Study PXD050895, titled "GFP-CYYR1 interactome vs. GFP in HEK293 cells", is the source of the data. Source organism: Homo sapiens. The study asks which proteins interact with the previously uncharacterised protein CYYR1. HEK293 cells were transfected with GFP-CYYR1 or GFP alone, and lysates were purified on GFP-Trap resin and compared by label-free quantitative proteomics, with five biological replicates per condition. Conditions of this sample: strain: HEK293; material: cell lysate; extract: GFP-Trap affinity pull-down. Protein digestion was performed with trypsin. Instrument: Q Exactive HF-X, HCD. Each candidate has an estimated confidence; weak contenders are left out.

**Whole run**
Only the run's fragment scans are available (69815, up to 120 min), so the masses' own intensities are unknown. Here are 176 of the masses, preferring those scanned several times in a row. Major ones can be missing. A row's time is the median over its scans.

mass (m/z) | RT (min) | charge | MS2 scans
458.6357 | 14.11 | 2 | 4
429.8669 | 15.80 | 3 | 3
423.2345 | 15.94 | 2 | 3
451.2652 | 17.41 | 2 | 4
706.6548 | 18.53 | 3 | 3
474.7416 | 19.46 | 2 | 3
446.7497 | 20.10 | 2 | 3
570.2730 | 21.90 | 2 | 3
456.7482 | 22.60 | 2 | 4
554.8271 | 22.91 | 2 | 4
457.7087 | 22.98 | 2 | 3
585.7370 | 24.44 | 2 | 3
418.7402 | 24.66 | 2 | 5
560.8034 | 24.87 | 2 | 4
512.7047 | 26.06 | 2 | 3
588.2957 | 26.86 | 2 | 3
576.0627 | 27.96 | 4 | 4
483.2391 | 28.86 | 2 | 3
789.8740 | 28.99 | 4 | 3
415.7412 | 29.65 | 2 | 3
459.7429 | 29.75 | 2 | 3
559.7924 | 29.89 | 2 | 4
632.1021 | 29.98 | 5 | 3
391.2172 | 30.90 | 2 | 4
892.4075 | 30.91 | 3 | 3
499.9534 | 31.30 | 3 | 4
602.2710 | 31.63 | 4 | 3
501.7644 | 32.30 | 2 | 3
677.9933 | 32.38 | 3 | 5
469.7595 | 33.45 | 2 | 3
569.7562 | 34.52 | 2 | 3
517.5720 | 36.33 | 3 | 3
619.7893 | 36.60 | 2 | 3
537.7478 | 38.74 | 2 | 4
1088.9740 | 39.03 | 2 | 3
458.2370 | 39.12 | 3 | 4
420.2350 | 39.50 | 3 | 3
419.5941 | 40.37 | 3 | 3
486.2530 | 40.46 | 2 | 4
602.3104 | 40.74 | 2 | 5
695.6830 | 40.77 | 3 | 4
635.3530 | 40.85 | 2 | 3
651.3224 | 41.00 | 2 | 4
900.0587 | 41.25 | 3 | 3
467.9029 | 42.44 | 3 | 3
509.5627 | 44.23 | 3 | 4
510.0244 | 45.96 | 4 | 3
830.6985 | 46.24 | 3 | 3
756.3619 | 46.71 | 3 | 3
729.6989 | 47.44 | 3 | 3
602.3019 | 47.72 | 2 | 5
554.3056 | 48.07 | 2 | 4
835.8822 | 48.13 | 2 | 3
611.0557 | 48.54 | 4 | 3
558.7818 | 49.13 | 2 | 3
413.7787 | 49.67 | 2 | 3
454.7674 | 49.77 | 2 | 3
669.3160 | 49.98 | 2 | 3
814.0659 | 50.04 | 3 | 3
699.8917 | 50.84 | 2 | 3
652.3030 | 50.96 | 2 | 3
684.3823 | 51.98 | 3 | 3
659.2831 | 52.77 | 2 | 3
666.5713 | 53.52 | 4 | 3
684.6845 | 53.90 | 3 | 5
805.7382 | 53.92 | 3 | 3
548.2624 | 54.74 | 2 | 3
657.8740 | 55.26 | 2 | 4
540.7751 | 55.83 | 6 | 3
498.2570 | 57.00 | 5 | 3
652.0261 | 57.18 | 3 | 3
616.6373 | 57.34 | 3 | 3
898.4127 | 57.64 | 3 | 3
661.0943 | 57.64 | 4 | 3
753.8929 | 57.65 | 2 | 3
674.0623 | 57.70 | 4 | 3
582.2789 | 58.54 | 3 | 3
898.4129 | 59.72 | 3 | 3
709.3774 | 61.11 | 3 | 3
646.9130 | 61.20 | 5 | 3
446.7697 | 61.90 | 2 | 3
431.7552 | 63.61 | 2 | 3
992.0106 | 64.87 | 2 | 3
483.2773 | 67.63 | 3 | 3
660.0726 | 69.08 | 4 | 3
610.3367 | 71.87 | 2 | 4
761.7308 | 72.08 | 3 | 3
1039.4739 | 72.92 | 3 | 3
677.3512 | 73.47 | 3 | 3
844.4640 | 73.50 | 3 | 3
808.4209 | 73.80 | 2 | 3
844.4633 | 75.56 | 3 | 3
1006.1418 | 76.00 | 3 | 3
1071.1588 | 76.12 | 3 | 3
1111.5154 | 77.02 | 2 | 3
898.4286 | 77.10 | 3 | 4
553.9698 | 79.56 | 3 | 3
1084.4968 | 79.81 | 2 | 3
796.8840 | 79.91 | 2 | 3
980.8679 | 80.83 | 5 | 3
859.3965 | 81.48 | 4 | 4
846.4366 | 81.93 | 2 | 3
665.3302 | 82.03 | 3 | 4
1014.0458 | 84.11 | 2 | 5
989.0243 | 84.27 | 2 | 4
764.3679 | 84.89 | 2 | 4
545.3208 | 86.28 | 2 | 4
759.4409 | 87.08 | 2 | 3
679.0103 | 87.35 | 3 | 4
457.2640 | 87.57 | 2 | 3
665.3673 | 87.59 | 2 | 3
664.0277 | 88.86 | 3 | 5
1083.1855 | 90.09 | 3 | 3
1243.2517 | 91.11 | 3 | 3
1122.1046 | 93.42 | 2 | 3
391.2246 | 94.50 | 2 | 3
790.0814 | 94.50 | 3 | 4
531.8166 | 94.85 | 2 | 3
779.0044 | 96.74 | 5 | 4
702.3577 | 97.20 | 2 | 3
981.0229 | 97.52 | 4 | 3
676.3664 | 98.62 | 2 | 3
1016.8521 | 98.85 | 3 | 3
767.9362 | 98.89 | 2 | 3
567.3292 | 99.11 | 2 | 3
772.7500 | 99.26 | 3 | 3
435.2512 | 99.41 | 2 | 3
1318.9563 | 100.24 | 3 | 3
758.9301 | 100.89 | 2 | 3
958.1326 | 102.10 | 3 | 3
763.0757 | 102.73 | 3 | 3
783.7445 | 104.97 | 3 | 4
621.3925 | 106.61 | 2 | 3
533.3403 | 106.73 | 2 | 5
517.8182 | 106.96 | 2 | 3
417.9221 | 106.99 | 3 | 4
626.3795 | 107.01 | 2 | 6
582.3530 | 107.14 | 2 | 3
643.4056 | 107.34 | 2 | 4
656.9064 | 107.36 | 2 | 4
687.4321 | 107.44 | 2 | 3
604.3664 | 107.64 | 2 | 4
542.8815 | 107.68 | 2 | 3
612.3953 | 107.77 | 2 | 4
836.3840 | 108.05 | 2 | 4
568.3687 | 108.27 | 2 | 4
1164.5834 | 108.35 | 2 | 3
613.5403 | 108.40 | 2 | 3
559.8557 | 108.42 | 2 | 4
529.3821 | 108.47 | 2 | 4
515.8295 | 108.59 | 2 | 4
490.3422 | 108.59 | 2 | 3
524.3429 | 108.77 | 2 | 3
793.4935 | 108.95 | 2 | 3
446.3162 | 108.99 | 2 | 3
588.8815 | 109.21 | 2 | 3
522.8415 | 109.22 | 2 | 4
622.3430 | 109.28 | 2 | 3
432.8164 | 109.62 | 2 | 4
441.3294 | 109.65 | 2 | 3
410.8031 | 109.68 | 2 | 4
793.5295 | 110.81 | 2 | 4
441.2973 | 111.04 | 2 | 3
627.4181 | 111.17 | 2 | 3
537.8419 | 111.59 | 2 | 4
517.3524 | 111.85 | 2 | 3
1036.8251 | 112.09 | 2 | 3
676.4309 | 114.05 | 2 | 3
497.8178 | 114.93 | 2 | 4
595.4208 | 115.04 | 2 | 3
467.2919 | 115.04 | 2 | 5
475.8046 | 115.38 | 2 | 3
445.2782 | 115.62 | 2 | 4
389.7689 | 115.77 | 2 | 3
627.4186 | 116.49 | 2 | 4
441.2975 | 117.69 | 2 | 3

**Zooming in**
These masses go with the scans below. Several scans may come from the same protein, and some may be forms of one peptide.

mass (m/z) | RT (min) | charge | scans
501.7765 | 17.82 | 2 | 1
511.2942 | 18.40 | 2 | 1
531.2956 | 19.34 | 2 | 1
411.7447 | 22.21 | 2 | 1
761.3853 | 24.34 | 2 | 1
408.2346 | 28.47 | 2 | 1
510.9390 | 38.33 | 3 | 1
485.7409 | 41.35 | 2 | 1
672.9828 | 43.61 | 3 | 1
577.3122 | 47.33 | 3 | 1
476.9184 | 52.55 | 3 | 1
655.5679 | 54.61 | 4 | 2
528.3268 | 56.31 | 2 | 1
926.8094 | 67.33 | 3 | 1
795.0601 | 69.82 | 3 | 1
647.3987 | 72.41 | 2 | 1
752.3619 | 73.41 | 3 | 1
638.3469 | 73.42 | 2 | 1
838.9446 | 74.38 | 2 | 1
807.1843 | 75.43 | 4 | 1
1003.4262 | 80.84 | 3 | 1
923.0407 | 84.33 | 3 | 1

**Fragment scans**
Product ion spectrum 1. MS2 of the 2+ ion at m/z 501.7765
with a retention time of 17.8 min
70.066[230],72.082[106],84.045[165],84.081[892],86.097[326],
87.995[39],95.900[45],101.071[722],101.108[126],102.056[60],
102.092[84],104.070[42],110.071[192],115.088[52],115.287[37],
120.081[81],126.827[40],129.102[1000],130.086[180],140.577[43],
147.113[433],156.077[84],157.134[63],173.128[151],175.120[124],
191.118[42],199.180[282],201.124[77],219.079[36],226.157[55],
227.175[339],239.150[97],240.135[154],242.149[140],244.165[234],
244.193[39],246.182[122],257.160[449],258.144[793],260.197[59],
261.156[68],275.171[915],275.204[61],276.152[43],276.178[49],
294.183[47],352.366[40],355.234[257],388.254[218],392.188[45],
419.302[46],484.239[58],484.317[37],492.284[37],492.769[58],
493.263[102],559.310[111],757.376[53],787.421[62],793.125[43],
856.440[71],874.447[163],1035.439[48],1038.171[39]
Peak labels: 147.113 y1 | 246.182 y2 | 559.310 y5 | 787.421 y7 | 874.447 y8 | 757.376 b7 | 856.440 b8 | 129.102 y1-18 | 130.086 y1-17 | 101.108 a1 | 492.769 precursor-18(2+) | 493.263 precursor-17(2+) | 70.066 P immonium | 72.082 V immonium | 84.045 E-18 immonium | 84.081 K-17 immonium | 102.056 E immonium
Peptide call: KSVEPSEVK (99%)

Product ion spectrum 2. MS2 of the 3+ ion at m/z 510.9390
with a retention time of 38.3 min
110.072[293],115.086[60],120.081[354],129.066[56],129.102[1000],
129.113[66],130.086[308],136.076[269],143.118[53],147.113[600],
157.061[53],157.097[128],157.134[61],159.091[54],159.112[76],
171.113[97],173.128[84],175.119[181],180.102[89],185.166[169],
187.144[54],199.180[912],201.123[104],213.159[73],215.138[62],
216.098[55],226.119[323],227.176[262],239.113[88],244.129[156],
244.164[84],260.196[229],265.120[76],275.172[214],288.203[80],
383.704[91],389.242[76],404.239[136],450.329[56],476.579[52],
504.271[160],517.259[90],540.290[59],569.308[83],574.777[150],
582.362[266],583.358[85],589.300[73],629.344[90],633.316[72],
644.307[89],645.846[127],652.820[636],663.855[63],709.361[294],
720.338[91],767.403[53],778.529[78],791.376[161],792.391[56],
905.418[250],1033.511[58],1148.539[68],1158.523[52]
Peak labels: 147.113 y1 | 260.196 y2 | 389.242 y3 | 504.271 y4 | 633.316 y5 | 720.338 y6 | 791.376 y7 | 905.418 y8 | 1033.511 y9 | 517.259 y9(2+) | 1148.539 y10 | 574.777 y10(2+) | 652.820 y12(2+) | 709.361 y13(2+) | 227.176 b2 | 129.102 y1-18 | 130.086 y1-17 | 644.307 y12-17(2+) | 199.180 a2 | 143.118 int(LG-28) | 157.097 int(GV) | 171.113 int(LG) | 244.129 int(DK)
Peptide call: ILGVDKNASEDEIK (99%)

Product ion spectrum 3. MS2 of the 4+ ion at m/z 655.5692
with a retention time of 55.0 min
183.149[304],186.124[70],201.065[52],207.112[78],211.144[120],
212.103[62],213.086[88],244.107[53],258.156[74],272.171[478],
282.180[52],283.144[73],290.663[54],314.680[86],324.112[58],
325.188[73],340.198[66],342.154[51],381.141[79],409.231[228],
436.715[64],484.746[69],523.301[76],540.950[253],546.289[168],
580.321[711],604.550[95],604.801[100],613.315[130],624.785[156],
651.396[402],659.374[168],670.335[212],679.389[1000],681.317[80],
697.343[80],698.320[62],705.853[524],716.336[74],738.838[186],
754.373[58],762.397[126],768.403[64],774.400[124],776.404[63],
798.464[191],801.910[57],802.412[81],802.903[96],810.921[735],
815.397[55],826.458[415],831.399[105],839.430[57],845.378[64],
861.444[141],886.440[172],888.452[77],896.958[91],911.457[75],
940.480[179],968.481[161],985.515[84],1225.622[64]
Peak labels: 314.680 y5(2+) | 436.715 y7(2+) | 624.785 y11(2+) | 681.317 y12(2+) | 738.838 y13(2+) | 802.903 y14(2+) | 831.399 y15(2+) | 604.550 y21(4+) | 342.154 b3 | 698.320 b6 | 845.378 b7 | 940.480 b8-18 | 705.853 b13-18(2+) | 670.335 a6 | 604.801 y21(4+) M+1
Peptide call: GFHQEVFLGKDLGGFDEDAEPRR (90%)

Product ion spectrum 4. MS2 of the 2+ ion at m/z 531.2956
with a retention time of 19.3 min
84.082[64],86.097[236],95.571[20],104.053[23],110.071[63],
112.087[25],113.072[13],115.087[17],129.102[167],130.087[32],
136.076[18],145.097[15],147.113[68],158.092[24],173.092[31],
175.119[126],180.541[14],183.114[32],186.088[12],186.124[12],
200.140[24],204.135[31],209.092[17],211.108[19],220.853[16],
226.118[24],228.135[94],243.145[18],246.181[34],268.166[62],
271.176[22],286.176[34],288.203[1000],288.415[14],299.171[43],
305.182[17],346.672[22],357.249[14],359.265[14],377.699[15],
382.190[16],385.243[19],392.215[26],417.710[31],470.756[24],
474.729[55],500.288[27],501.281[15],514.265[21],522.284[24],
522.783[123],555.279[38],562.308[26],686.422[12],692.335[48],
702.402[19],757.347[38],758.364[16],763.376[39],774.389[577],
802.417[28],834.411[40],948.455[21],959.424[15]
Peak labels: 175.119 y1 | 288.203 y2 | 500.288 y4 | 243.145 b2 | 562.308 b4 | 774.389 b6 | 158.092 y1-17 | 271.176 y2-17 | 802.417 y6-17 | 226.118 b2-17 | 522.783 precursor-17(2+) | 84.082 K-17 immonium | 86.097 L/I immonium | 112.087 R-17 immonium | 136.076 Y immonium
Peptide call: NKYRPDLR (90%)
Likely interfering peptide: LNAAHYSTGK (2+, m/z 531.27): 147.113 y1 | 204.135 y2 | 228.135 b2 | 299.171 b3 | 305.182 y3 | 392.215 y4 | 555.279 y5 | 692.335 y6 | 763.376 y7 | 834.411 y8 | 948.455 y9

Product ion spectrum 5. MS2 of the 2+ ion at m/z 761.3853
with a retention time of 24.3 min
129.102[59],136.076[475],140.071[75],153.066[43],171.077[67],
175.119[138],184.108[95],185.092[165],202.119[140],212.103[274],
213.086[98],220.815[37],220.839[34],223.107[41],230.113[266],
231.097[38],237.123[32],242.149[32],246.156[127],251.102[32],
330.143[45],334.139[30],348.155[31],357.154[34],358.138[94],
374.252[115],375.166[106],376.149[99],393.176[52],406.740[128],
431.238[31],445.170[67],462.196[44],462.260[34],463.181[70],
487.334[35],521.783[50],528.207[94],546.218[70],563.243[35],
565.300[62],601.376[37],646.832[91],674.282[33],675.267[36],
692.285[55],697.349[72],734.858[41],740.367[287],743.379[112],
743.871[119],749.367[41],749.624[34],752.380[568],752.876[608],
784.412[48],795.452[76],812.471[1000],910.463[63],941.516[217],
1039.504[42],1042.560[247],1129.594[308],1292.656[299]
Peak labels: 175.119 y1 | 246.156 y2 | 374.252 y3 | 487.334 y4 | 601.376 y5 | 812.471 y7 | 406.740 y7(2+) | 941.516 y8 | 1042.560 y9 | 521.783 y9(2+) | 1129.594 y10 | 565.300 y10(2+) | 1292.656 y11 | 646.832 y11(2+) | 697.349 y12(2+) | 230.113 b2 | 393.176 b3 | 795.452 y7-17 | 462.260 y8-18(2+) | 212.103 b2-18 | 213.086 b2-17 | 375.166 b3-18 | 376.149 b3-17 | 462.196 b4-18 | 463.181 b4-17 | 563.243 b5-18 | 692.285 b6-18 | 202.119 a2 | 752.380 precursor-18(2+) | 752.876 precursor-17(2+) | 223.107 int(YS-28) | 231.097 int(TE) | 251.102 int(YS) | 136.076 Y immonium
Peptide call: QTYSTEPNNLKAR (99%)

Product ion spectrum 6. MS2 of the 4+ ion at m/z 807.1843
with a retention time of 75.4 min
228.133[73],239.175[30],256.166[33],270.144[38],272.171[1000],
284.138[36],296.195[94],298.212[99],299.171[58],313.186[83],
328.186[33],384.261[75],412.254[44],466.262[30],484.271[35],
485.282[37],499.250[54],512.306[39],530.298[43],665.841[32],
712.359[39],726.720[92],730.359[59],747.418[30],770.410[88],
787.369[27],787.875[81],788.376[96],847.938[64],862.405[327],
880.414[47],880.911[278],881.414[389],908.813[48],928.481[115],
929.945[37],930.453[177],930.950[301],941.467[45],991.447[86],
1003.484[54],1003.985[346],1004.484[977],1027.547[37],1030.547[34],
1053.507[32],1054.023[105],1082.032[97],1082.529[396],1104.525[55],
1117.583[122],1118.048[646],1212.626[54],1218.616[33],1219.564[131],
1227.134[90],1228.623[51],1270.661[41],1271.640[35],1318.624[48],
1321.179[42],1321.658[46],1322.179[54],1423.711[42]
Peak labels: 272.171 y2 | 770.410 y7 | 928.481 y9 | 1027.547 y10 | 1212.626 y12 | 847.938 y17(2+) | 908.813 y25(3+) | 296.195 b3-18 | 484.271 b5-18
Peptide call: VTLTSPWPRPLPWPGNTLGQVGTPGTKDPR (60%)

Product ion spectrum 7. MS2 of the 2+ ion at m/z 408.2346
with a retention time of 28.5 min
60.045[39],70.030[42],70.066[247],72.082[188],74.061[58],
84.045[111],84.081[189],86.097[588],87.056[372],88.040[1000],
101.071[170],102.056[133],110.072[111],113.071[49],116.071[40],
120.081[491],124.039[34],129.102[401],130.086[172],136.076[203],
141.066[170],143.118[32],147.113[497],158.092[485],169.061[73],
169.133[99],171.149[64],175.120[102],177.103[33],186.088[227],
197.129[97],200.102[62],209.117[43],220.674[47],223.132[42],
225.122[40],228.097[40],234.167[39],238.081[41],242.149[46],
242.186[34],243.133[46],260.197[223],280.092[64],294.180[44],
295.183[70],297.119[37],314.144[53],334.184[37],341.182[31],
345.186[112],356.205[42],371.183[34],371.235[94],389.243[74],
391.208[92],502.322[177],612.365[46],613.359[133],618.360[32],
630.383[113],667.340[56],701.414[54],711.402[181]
Peak labels: 147.113 y1 | 260.197 y2 | 389.243 y3 | 502.322 y4 | 630.383 y5 | 701.414 y6 | 186.088 b2 | 314.144 b3 | 129.102 y1-18 | 130.086 y1-17 | 242.186 y2-18 | 371.235 y3-18 | 612.365 y5-18 | 613.359 y5-17 | 169.061 b2-17 | 297.119 b3-17 | 87.056 a1 | 158.092 a2 | 84.045 E-18 immonium | 84.081 K-17 immonium | 86.097 L/I immonium | 101.071 Q immonium | 102.056 E immonium
Peptide call: NAQLELK (99%)

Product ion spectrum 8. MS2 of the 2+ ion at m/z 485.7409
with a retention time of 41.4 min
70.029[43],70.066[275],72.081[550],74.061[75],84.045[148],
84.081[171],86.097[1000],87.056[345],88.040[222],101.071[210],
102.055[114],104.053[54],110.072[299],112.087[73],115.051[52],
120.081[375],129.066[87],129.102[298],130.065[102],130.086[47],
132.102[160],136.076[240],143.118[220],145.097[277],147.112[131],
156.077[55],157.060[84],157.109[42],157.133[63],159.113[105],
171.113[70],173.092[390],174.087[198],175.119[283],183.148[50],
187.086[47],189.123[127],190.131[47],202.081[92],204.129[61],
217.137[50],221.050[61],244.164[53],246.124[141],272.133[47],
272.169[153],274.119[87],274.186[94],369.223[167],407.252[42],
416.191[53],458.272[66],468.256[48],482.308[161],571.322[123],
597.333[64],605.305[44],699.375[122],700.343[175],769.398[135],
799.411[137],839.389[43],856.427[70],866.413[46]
Peak labels: 132.102 y1 | 189.123 y2 | 769.398 y6 | 856.427 y7 | 202.081 b2 | 171.113 y2-18 | 605.305 y5-17 | 87.056 a1 | 174.087 a2 | 86.097 L/I immonium | 112.087 R-17 immonium | 120.081 F immonium | 136.076 Y immonium
Peptide call: NSFRYNGL (55%)

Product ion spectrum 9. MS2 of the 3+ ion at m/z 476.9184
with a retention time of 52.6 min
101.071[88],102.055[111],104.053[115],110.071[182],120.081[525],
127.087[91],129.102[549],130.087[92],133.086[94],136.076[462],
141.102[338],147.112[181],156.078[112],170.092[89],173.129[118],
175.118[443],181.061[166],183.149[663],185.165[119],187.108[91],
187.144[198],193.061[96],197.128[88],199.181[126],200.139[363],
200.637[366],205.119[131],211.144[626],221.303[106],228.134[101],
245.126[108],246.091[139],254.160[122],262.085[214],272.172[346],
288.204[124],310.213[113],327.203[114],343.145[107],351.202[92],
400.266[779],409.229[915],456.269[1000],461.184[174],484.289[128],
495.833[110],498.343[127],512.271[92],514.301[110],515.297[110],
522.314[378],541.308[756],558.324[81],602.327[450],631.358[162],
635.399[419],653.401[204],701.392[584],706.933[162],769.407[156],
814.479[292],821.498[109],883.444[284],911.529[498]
Peak labels: 156.078 y1 | 409.229 y3 | 205.119 y3(2+) | 522.314 y4 | 635.399 y5 | 821.498 y7 | 262.085 b2 | 461.184 b4 | 101.071 Q immonium | 104.053 M immonium | 110.071 H immonium | 120.081 F immonium
Peptide call: NM(ox)AQFSVLLPRH (99%)

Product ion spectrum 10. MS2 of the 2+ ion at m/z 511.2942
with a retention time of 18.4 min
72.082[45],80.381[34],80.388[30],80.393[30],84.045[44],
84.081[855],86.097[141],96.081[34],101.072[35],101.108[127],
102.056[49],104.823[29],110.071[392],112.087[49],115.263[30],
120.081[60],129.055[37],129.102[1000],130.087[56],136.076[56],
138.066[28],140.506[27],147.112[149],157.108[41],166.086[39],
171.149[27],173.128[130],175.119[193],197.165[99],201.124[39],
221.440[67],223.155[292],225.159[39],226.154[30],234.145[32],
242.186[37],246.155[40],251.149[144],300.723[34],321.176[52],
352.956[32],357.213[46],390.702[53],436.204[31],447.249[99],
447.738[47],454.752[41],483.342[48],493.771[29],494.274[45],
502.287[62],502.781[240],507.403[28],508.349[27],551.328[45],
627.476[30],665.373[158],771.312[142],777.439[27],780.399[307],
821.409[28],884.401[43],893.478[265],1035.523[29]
Peak labels: 175.119 y1 | 551.328 y4 | 665.373 y5 | 780.399 y6 | 390.702 y6(2+) | 893.478 y7 | 447.249 y7(2+) | 242.186 b2 | 357.213 b3 | 157.108 y1-18 | 225.159 b2-17 | 101.108 a1 | 502.287 precursor-18(2+) | 502.781 precursor-17(2+) | 84.081 K-17 immonium | 86.097 L/I immonium | 112.087 R-17 immonium | 120.081 F immonium
Peptide call: KLDNTKFR (99%)
Likely interfering peptide: HIGYDDSSK (2+, m/z 511.23): 147.112 y1 | 234.145 y2 | 251.149 b2 | 321.176 y3 | 436.204 y4 | 771.312 y7 | 884.401 y8

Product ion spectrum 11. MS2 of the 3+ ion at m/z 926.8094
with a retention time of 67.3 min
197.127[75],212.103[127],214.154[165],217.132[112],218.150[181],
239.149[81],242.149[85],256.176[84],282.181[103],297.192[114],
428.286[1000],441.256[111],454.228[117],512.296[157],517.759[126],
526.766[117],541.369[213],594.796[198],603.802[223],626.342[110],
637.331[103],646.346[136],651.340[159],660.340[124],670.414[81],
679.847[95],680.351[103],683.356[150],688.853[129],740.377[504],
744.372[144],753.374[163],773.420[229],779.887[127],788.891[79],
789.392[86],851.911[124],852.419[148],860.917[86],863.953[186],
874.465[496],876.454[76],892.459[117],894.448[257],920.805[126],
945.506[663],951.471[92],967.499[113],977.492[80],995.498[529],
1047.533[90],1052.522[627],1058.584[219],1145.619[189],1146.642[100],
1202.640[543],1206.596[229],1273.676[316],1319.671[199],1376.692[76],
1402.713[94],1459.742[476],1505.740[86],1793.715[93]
Peak labels: 218.150 y2 | 428.286 y4 | 541.369 y5 | 670.414 y6 | 773.420 y7 | 874.465 y8 | 945.506 y9 | 1058.584 y10 | 1145.619 y11 | 1202.640 y12 | 1273.676 y13 | 1402.713 y14 | 1459.742 y15 | 863.953 y18(2+) | 892.459 y19(2+) | 256.176 b2 | 441.256 b4 | 512.296 b5 | 626.342 b7 | 683.356 b8 | 740.377 b9 | 894.448 b11 | 995.498 b12 | 1052.522 b13 | 526.766 b13(2+) | 1206.596 b15 | 603.802 b15(2+) | 1319.671 b16 | 660.340 b16(2+) | 1376.692 b17 | 688.853 b17(2+) | 1505.740 b18 | 753.374 b18(2+) | 788.891 b19(2+) | 860.917 b21(2+) | 239.149 b2-17 | 977.492 b12-18 | 517.759 b13-18(2+) | 594.796 b15-18(2+) | 651.340 b16-18(2+) | 679.847 b17-18(2+) | 744.372 b18-18(2+) | 779.887 b19-18(2+) | 851.911 b21-18(2+) | 967.499 a12 | 920.805 precursor-18(3+) | 212.103 int(GGP) | 282.181 int(PLA) | 454.228 int(PGLGE) | 680.351 b17-18(2+) M+1 | 789.392 b19(2+) M+1 | 852.419 b21-18(2+) M+1
Peptide call: VRGQAGGGGPGTGPGLGEAGSLATCELPLAK (99%)

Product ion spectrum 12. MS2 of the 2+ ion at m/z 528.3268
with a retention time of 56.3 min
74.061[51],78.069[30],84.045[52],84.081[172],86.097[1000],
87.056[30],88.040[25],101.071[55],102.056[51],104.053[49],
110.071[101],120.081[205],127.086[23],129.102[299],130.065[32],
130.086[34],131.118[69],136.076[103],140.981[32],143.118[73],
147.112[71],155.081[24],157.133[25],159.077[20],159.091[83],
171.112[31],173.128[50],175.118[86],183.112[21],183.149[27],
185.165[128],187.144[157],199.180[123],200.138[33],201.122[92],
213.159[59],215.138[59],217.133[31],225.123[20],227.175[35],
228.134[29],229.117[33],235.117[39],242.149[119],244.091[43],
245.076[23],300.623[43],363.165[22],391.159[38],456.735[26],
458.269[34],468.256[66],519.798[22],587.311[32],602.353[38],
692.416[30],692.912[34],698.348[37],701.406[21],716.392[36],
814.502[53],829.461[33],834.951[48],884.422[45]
Peak labels: 147.112 y1 | 602.353 y6 | 814.502 y8 | 242.149 b2 | 129.102 y1-18 | 130.086 y1-17 | 200.138 y2-18 | 201.122 y2-17 | 225.123 b2-17 | 84.045 E-18 immonium | 84.081 K-17 immonium | 86.097 L/I immonium | 101.071 Q immonium | 102.056 E immonium
Peptide call: LQLVLEAAAK (90%)

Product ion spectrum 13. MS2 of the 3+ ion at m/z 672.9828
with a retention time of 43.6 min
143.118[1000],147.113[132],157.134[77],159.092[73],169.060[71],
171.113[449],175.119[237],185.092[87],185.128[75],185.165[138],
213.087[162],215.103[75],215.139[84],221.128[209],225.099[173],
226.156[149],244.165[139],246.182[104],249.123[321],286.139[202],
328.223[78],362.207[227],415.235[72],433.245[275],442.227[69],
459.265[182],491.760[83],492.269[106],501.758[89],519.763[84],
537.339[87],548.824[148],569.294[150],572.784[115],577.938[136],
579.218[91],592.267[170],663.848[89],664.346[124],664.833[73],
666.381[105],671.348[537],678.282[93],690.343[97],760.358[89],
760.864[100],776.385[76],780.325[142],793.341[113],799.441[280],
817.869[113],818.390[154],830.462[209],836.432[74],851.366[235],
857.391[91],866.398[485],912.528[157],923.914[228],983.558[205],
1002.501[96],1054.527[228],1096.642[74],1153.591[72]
Peak labels: 147.113 y1 | 246.182 y2 | 537.339 y4 | 666.381 y5 | 1054.527 y8 | 1153.591 y9 | 760.358 y13(2+) | 817.869 y14(2+) | 866.398 y15(2+) | 577.938 y15(3+) | 923.914 y16(2+) | 171.113 b2 | 286.139 b3 | 857.391 y15-18(2+) | 143.118 a2 | 579.218 int(PDGDGH) | 159.092 W immonium | 760.864 y13(2+) M+1
Peptide call: AVDPDGDGHVSWDEYKVK (99%)

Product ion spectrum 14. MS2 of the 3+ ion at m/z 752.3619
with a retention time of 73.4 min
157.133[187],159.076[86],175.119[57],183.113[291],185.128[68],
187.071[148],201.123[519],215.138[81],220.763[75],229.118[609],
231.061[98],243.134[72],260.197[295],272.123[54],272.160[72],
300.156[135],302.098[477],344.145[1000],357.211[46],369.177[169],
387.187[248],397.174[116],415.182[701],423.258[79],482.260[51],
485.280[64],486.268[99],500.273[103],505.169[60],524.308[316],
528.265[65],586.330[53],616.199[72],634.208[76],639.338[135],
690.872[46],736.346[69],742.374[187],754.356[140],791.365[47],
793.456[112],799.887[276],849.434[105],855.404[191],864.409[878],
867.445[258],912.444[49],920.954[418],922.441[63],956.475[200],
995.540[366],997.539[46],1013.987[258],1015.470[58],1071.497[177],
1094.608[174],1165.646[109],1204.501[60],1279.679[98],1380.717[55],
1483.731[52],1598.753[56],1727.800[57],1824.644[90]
Peak labels: 260.197 y2 | 423.258 y3 | 524.308 y4 | 639.338 y5 | 754.356 y6 | 867.445 y7 | 995.540 y8 | 1094.608 y9 | 1165.646 y10 | 1279.679 y11 | 690.872 y12(2+) | 1483.731 y13 | 742.374 y13(2+) | 1598.753 y14 | 799.887 y14(2+) | 1727.800 y15 | 864.409 y15(2+) | 920.954 y16(2+) | 956.475 y17(2+) | 1013.987 y18(2+) | 1071.497 y19(2+) | 229.118 b2 | 344.145 b3 | 415.182 b4 | 528.265 b5 | 736.346 y6-18 | 849.434 y7-18 | 855.404 y15-18(2+) | 912.444 y16-17(2+) | 397.174 b4-18 | 201.123 a2 | 387.187 a4 | 500.273 a5 | 157.133 int(AI-28) | 159.076 int(DA-28) | 185.128 int(AI) | 187.071 int(DA) | 215.138 int(IE-28) | 231.061 int(DD) | 243.134 int(IE) | 300.156 int(DAI) | 302.098 int(DDA) | 357.211 int(KLD)
Peptide call: LDDAIEDCTNAVKLDDTYIK (99%)

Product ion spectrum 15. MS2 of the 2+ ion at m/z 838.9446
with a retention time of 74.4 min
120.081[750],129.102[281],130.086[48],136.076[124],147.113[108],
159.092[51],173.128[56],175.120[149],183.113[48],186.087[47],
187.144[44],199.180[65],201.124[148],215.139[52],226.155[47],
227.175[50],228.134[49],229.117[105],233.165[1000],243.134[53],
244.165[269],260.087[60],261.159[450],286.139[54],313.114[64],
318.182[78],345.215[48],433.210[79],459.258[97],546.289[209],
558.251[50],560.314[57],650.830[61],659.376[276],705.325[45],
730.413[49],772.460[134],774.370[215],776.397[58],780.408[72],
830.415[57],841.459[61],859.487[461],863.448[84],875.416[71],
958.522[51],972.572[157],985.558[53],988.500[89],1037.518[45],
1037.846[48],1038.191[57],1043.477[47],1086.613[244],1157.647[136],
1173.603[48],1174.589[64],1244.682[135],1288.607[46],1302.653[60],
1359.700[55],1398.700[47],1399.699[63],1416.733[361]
Peak labels: 147.113 y1 | 244.165 y2 | 345.215 y3 | 459.258 y5 | 546.289 y6 | 659.376 y7 | 772.460 y8 | 859.487 y9 | 972.572 y10 | 1086.613 y11 | 1157.647 y12 | 1244.682 y13 | 1359.700 y14 | 1416.733 y15 | 261.159 b2 | 318.182 b3 | 433.210 b4 | 705.325 b7 | 129.102 y1-18 | 130.086 y1-17 | 226.155 y2-18 | 1399.699 y15-17 | 233.165 a2 | 173.128 int(LS-28) | 183.113 int(LS-18) | 186.087 int(AN) | 199.180 int(IL-28) | 201.124 int(LS) | 227.175 int(IL) | 228.134 int(NL) | 260.087 int(GDS) | 286.139 int(LGD) | 120.081 F immonium
Peptide call: FLGDSANLSILSGGTPK (99%)

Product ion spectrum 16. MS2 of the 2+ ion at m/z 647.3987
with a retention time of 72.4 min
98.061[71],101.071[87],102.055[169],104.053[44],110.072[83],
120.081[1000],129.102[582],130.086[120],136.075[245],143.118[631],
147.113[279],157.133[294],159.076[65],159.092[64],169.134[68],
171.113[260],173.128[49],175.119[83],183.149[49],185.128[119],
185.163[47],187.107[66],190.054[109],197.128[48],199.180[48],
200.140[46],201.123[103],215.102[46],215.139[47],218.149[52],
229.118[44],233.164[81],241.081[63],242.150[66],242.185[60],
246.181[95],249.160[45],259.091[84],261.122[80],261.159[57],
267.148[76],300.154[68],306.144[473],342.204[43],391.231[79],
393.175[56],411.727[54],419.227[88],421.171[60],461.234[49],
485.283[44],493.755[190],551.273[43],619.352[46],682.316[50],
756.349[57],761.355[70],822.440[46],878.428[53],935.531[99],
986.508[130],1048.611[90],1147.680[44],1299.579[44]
Peak labels: 147.113 y1 | 246.181 y2 | 822.440 b7 | 411.727 b7(2+) | 935.531 b8 | 1048.611 b9 | 1147.680 b10 | 129.102 y1-18 | 130.086 y1-17 | 197.128 a2 | 101.071 Q immonium | 102.055 E immonium
Peptide call: (pyro)-QLREQIALLVK (90%)

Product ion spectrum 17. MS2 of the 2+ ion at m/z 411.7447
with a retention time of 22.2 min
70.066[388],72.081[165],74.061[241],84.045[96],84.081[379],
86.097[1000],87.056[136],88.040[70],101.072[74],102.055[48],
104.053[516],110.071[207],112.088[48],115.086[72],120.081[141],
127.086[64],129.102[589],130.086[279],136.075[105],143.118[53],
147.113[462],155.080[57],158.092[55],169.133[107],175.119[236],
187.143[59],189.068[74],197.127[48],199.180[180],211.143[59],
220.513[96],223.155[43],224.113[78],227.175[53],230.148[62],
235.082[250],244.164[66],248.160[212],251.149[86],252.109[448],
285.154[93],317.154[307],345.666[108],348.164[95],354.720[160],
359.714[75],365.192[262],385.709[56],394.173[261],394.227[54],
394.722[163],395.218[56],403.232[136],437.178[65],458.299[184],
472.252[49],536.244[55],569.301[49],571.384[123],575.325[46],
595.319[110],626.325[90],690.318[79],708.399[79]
Peak labels: 147.113 y1 | 248.160 y2 | 458.299 y4 | 571.384 y5 | 354.720 y6(2+) | 252.109 b2 | 365.192 b3 | 575.325 b5 | 129.102 y1-18 | 130.086 y1-17 | 230.148 y2-18 | 235.082 b2-17 | 348.164 b3-17 | 87.056 a1 | 224.113 a2 | 403.232 precursor-17(2+) | 211.143 int(LP) | 223.155 int(HL-28) | 251.149 int(HL) | 70.066 P immonium | 74.061 T immonium | 84.081 K-17 immonium | 86.097 L/I immonium | 110.071 H immonium
Peptide call: NHLPLTK (99%)

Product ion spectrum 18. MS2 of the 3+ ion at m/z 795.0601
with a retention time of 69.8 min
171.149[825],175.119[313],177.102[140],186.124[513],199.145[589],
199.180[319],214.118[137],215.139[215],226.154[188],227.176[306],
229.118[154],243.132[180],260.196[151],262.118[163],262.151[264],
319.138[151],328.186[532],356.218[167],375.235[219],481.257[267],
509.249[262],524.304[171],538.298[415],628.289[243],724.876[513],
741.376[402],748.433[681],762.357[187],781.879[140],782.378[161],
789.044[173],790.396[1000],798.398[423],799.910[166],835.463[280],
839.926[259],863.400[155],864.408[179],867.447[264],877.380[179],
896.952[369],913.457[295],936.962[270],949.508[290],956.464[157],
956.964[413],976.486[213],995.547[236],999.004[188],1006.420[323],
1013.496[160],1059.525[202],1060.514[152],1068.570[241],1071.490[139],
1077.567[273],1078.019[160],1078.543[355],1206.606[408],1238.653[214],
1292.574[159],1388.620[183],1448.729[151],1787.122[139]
Against scan 14, the neutral mass is about 128.09 Da heavier. Recurring here: that scan's y2, y4, y7, y8, y15(2+), y17(2+) and y19(2+).
Peak labels: 260.196 y2 | 524.304 y4 | 867.447 y7 | 995.547 y8 | 864.408 y15(2+) | 956.464 y17(2+) | 1071.490 y19(2+) | 1388.620 b13 | 1077.567 y9-17 | 789.044 precursor-18(3+)
Peptide call: KLDDAIEDCTNAVKLDDTYIK (90%)
Likely interfering peptide: VVELPKTDEGLGFNVMGGKEQNSPIYISR (4+, m/z 795.16): 175.119 y1 | 199.145 b2 | 262.151 y2 | 328.186 b3 | 375.235 y3 | 538.298 y4 | 748.433 y6 | 835.463 y7 | 949.508 y8 | 1206.606 y10 | 1238.653 b12

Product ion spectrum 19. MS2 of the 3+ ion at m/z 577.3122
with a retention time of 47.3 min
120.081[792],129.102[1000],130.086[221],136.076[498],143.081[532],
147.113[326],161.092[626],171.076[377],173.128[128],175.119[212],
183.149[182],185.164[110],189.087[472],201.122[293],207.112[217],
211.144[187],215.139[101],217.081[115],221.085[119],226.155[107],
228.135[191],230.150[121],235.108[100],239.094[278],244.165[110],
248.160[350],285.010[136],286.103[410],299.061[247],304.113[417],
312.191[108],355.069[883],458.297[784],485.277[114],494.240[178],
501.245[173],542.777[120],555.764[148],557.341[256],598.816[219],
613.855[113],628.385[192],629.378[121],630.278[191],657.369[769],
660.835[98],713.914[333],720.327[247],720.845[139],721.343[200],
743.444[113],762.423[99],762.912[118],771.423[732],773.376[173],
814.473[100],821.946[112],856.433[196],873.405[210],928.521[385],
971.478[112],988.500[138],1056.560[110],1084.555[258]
Against scan 17, the neutral mass is about 907.44 Da heavier. Shared peaks include that scan's y1, y2 and y4.
Peak labels: 147.113 y1 | 248.160 y2 | 458.297 y4 | 613.855 y10(2+) | 657.369 y11(2+) | 713.914 y12(2+) | 771.423 y13(2+) | 821.946 y14(2+) | 189.087 b2 | 304.113 b3 | 129.102 y1-18 | 130.086 y1-17 | 230.150 y2-18 | 762.423 y13-18(2+) | 762.912 y13-17(2+) | 171.076 b2-18 | 286.103 b3-18 | 161.092 a2 | 173.128 int(IS-28) | 183.149 int(LP-28) | 201.122 int(IS) | 211.144 int(LP) | 215.139 int(LT) | 217.081 int(TD) | 312.191 int(PLT) | 120.081 F immonium
Peptide call: STDISTFRNHLPLTK (99%)

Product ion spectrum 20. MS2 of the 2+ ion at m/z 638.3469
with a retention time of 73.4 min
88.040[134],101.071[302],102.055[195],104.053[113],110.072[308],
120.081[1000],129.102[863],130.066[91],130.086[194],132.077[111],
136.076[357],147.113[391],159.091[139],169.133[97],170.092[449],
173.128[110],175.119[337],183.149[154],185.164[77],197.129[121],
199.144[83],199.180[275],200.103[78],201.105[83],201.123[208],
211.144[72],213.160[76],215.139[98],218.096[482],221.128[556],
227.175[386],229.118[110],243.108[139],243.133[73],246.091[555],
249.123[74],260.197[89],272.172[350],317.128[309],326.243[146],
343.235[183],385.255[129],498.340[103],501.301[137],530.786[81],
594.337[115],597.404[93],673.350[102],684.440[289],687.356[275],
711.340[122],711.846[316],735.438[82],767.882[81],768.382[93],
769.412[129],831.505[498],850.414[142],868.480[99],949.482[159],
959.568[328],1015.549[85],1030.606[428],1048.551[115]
Peak labels: 175.119 y1 | 272.172 y2 | 385.255 y3 | 498.340 y4 | 597.404 y5 | 684.440 y6 | 831.505 y7 | 959.568 y8 | 1030.606 y9 | 246.091 b2 | 317.128 b3 | 218.096 a2 | 326.243 int(VLL) | 101.071 Q immonium | 104.053 M immonium | 120.081 F immonium
Peptide call: NMAQFSVLLPR (99%)

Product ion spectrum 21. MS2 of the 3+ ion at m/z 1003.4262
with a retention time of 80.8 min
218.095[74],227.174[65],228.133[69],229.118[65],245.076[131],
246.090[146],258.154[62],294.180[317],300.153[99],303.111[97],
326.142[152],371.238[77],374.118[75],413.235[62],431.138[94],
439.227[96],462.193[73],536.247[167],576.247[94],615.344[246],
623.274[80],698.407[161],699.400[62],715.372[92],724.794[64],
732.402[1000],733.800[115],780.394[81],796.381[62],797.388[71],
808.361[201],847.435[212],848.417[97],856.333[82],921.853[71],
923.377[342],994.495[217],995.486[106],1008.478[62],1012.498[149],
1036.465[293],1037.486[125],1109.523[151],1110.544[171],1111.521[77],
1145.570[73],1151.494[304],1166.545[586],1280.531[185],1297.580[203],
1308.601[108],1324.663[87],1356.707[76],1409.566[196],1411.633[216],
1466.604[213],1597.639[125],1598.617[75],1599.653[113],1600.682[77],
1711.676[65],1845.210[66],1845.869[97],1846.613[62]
Peak labels: 294.180 y2 | 732.402 y6 | 847.435 y7 | 994.495 y8 | 1109.523 y9 | 1166.545 y10 | 1297.580 y11 | 1411.633 y12 | 258.154 b2 | 536.247 b4 | 623.274 b5 | 808.361 b7 | 923.377 b8 | 462.193 b8(2+) | 1036.465 b9 | 1151.494 b10 | 576.247 b10(2+) | 1280.531 b11 | 1409.566 b12 | 1466.604 b13 | 733.800 b13(2+) | 1597.639 b14 | 1711.676 b15 | 856.333 b15(2+) | 921.853 b16(2+) | 715.372 y6-17 | 724.794 b13-18(2+) | 218.095 int(MN-28) | 228.133 int(NI) | 229.118 int(DL) | 245.076 int(DE) | 246.090 int(MN) | 303.111 int(GMN) | 326.142 int(PNN) | 374.118 int(DEE) | 431.138 int(DEEG) | 439.227 int(PNNI)
Peptide call: TRYDSGQDLDEEGMNMGDFDPNNIFK (99%)

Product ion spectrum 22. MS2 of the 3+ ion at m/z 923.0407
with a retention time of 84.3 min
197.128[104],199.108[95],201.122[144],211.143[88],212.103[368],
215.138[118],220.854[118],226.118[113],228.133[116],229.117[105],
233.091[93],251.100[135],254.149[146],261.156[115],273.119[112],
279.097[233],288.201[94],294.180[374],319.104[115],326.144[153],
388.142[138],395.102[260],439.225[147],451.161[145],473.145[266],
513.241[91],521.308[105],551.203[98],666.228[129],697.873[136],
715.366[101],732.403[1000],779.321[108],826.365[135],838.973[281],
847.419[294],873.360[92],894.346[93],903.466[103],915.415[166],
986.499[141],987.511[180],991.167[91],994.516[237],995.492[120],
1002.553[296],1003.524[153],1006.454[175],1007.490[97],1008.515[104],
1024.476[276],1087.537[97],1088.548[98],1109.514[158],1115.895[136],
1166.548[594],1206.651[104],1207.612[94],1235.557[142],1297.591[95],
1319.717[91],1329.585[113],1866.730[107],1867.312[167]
Relative to scan 21, this peptide measures about 241.16 Da lighter. Shared peaks include that scan's y2, y6, y7, y8, y9, y10 and y11.
Peak labels: 294.180 y2 | 521.308 y4 | 261.156 y4(2+) | 732.403 y6 | 847.419 y7 | 994.516 y8 | 1109.514 y9 | 1166.548 y10 | 1297.591 y11 | 279.097 b2 | 551.203 b5 | 666.228 b6 | 779.321 b7 | 894.346 b8 | 715.366 y6-17 | 251.100 a2 | 273.119 int(SGQ) | 319.104 int(GM(ox)N) | 326.144 int(PNN) | 451.161 int(MGDF)
Peptide call: YDSGQDLDEEGM(ox)NMGDFDPNNIFK (90%) / YDSGQDLDEEGMNM(ox)GDFDPNNIFK (5%)

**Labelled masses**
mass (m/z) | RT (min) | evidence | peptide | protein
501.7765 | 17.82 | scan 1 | KSVEPSEVK | RSRC1
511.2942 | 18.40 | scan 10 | KLDNTKFR | SRSF1
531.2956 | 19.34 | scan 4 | NKYRPDLR | RPL28
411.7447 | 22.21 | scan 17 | NHLPLTK | GHDC
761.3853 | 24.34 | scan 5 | QTYSTEPNNLKAR | RPL28
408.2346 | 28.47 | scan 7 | NAQLELK | DNAJC7
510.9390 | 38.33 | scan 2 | ILGVDKNASEDEIK | DNAJC7
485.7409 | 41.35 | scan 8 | NSFRYNGL (uncertain) | RPL28, if the peptide is right
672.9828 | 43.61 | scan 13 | AVDPDGDGHVSWDEYKVK | SDF4
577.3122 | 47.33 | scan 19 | STDISTFRNHLPLTK | GHDC
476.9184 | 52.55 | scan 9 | NM(ox)AQFSVLLPRH | MTAP
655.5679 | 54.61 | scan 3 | GFHQEVFLGKDLGGFDEDAEPRR | SDF4
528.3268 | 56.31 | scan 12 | LQLVLEAAAK | RSRC1
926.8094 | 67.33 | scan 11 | VRGQAGGGGPGTGPGLGEAGSLATCELPLAK | MSRB2
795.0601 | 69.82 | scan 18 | KLDDAIEDCTNAVKLDDTYIK | DNAJC7
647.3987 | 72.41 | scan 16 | (pyro)-QLREQIALLVK | CDC25C
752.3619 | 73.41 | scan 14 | LDDAIEDCTNAVKLDDTYIK | DNAJC7
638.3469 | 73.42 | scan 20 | NMAQFSVLLPR | MTAP
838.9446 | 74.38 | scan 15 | FLGDSANLSILSGGTPK | CDC25C
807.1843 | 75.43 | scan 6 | VTLTSPWPRPLPWPGNTLGQVGTPGTKDPR (uncertain) | GHDC, if the peptide is right
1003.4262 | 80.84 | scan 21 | TRYDSGQDLDEEGMNMGDFDPNNIFK | DNAJC7
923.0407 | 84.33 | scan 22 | YDSGQDLDEEGM(ox)NMGDFDPNNIFK (site uncertain) | DNAJC7

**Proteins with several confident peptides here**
- Scans 1 and 12: 2 peptides of Serine/Arginine-related protein 53 (RSRC1, Q96IZ7). These scans cover residues 187-196 and 253-261 of its 334 residues.
- Scans 2, 7, 14, 18, 21 and 22: 6 peptides of DnaJ homolog subfamily C member 7 (DNAJC7, Q99615). These scans cover residues 309-329, 369-375, 385-398 and 445-470 of its 494 residues.
- Scans 3 and 13: 2 peptides of 45 kDa calcium-binding protein (SDF4, Q9BRK5). These scans cover residues 76-98 and 148-165 of its 362 residues.
- Scans 4 and 5: 2 peptides of Large ribosomal subunit protein eL28 (RPL28, P46779). These scans cover residues 23-35 and 100-107 of its 137 residues. Scan 8 may belong here too.
- Scans 9 and 20: 2 peptides of S-methyl-5'-thioadenosine phosphorylase (MTAP, Q13126). These scans cover residues 272-283 of its 283 residues.
- Scans 15 and 16: 2 peptides of M-phase inducer phosphatase 3 (CDC25C, P30307). These scans cover residues 53-69 and 459-469 of its 473 residues.
- Scans 17 and 19: 2 peptides of GH3 domain-containing protein (GHDC, Q8N2G8). These scans cover residues 87-101 of its 530 residues. Scan 6 may belong here too.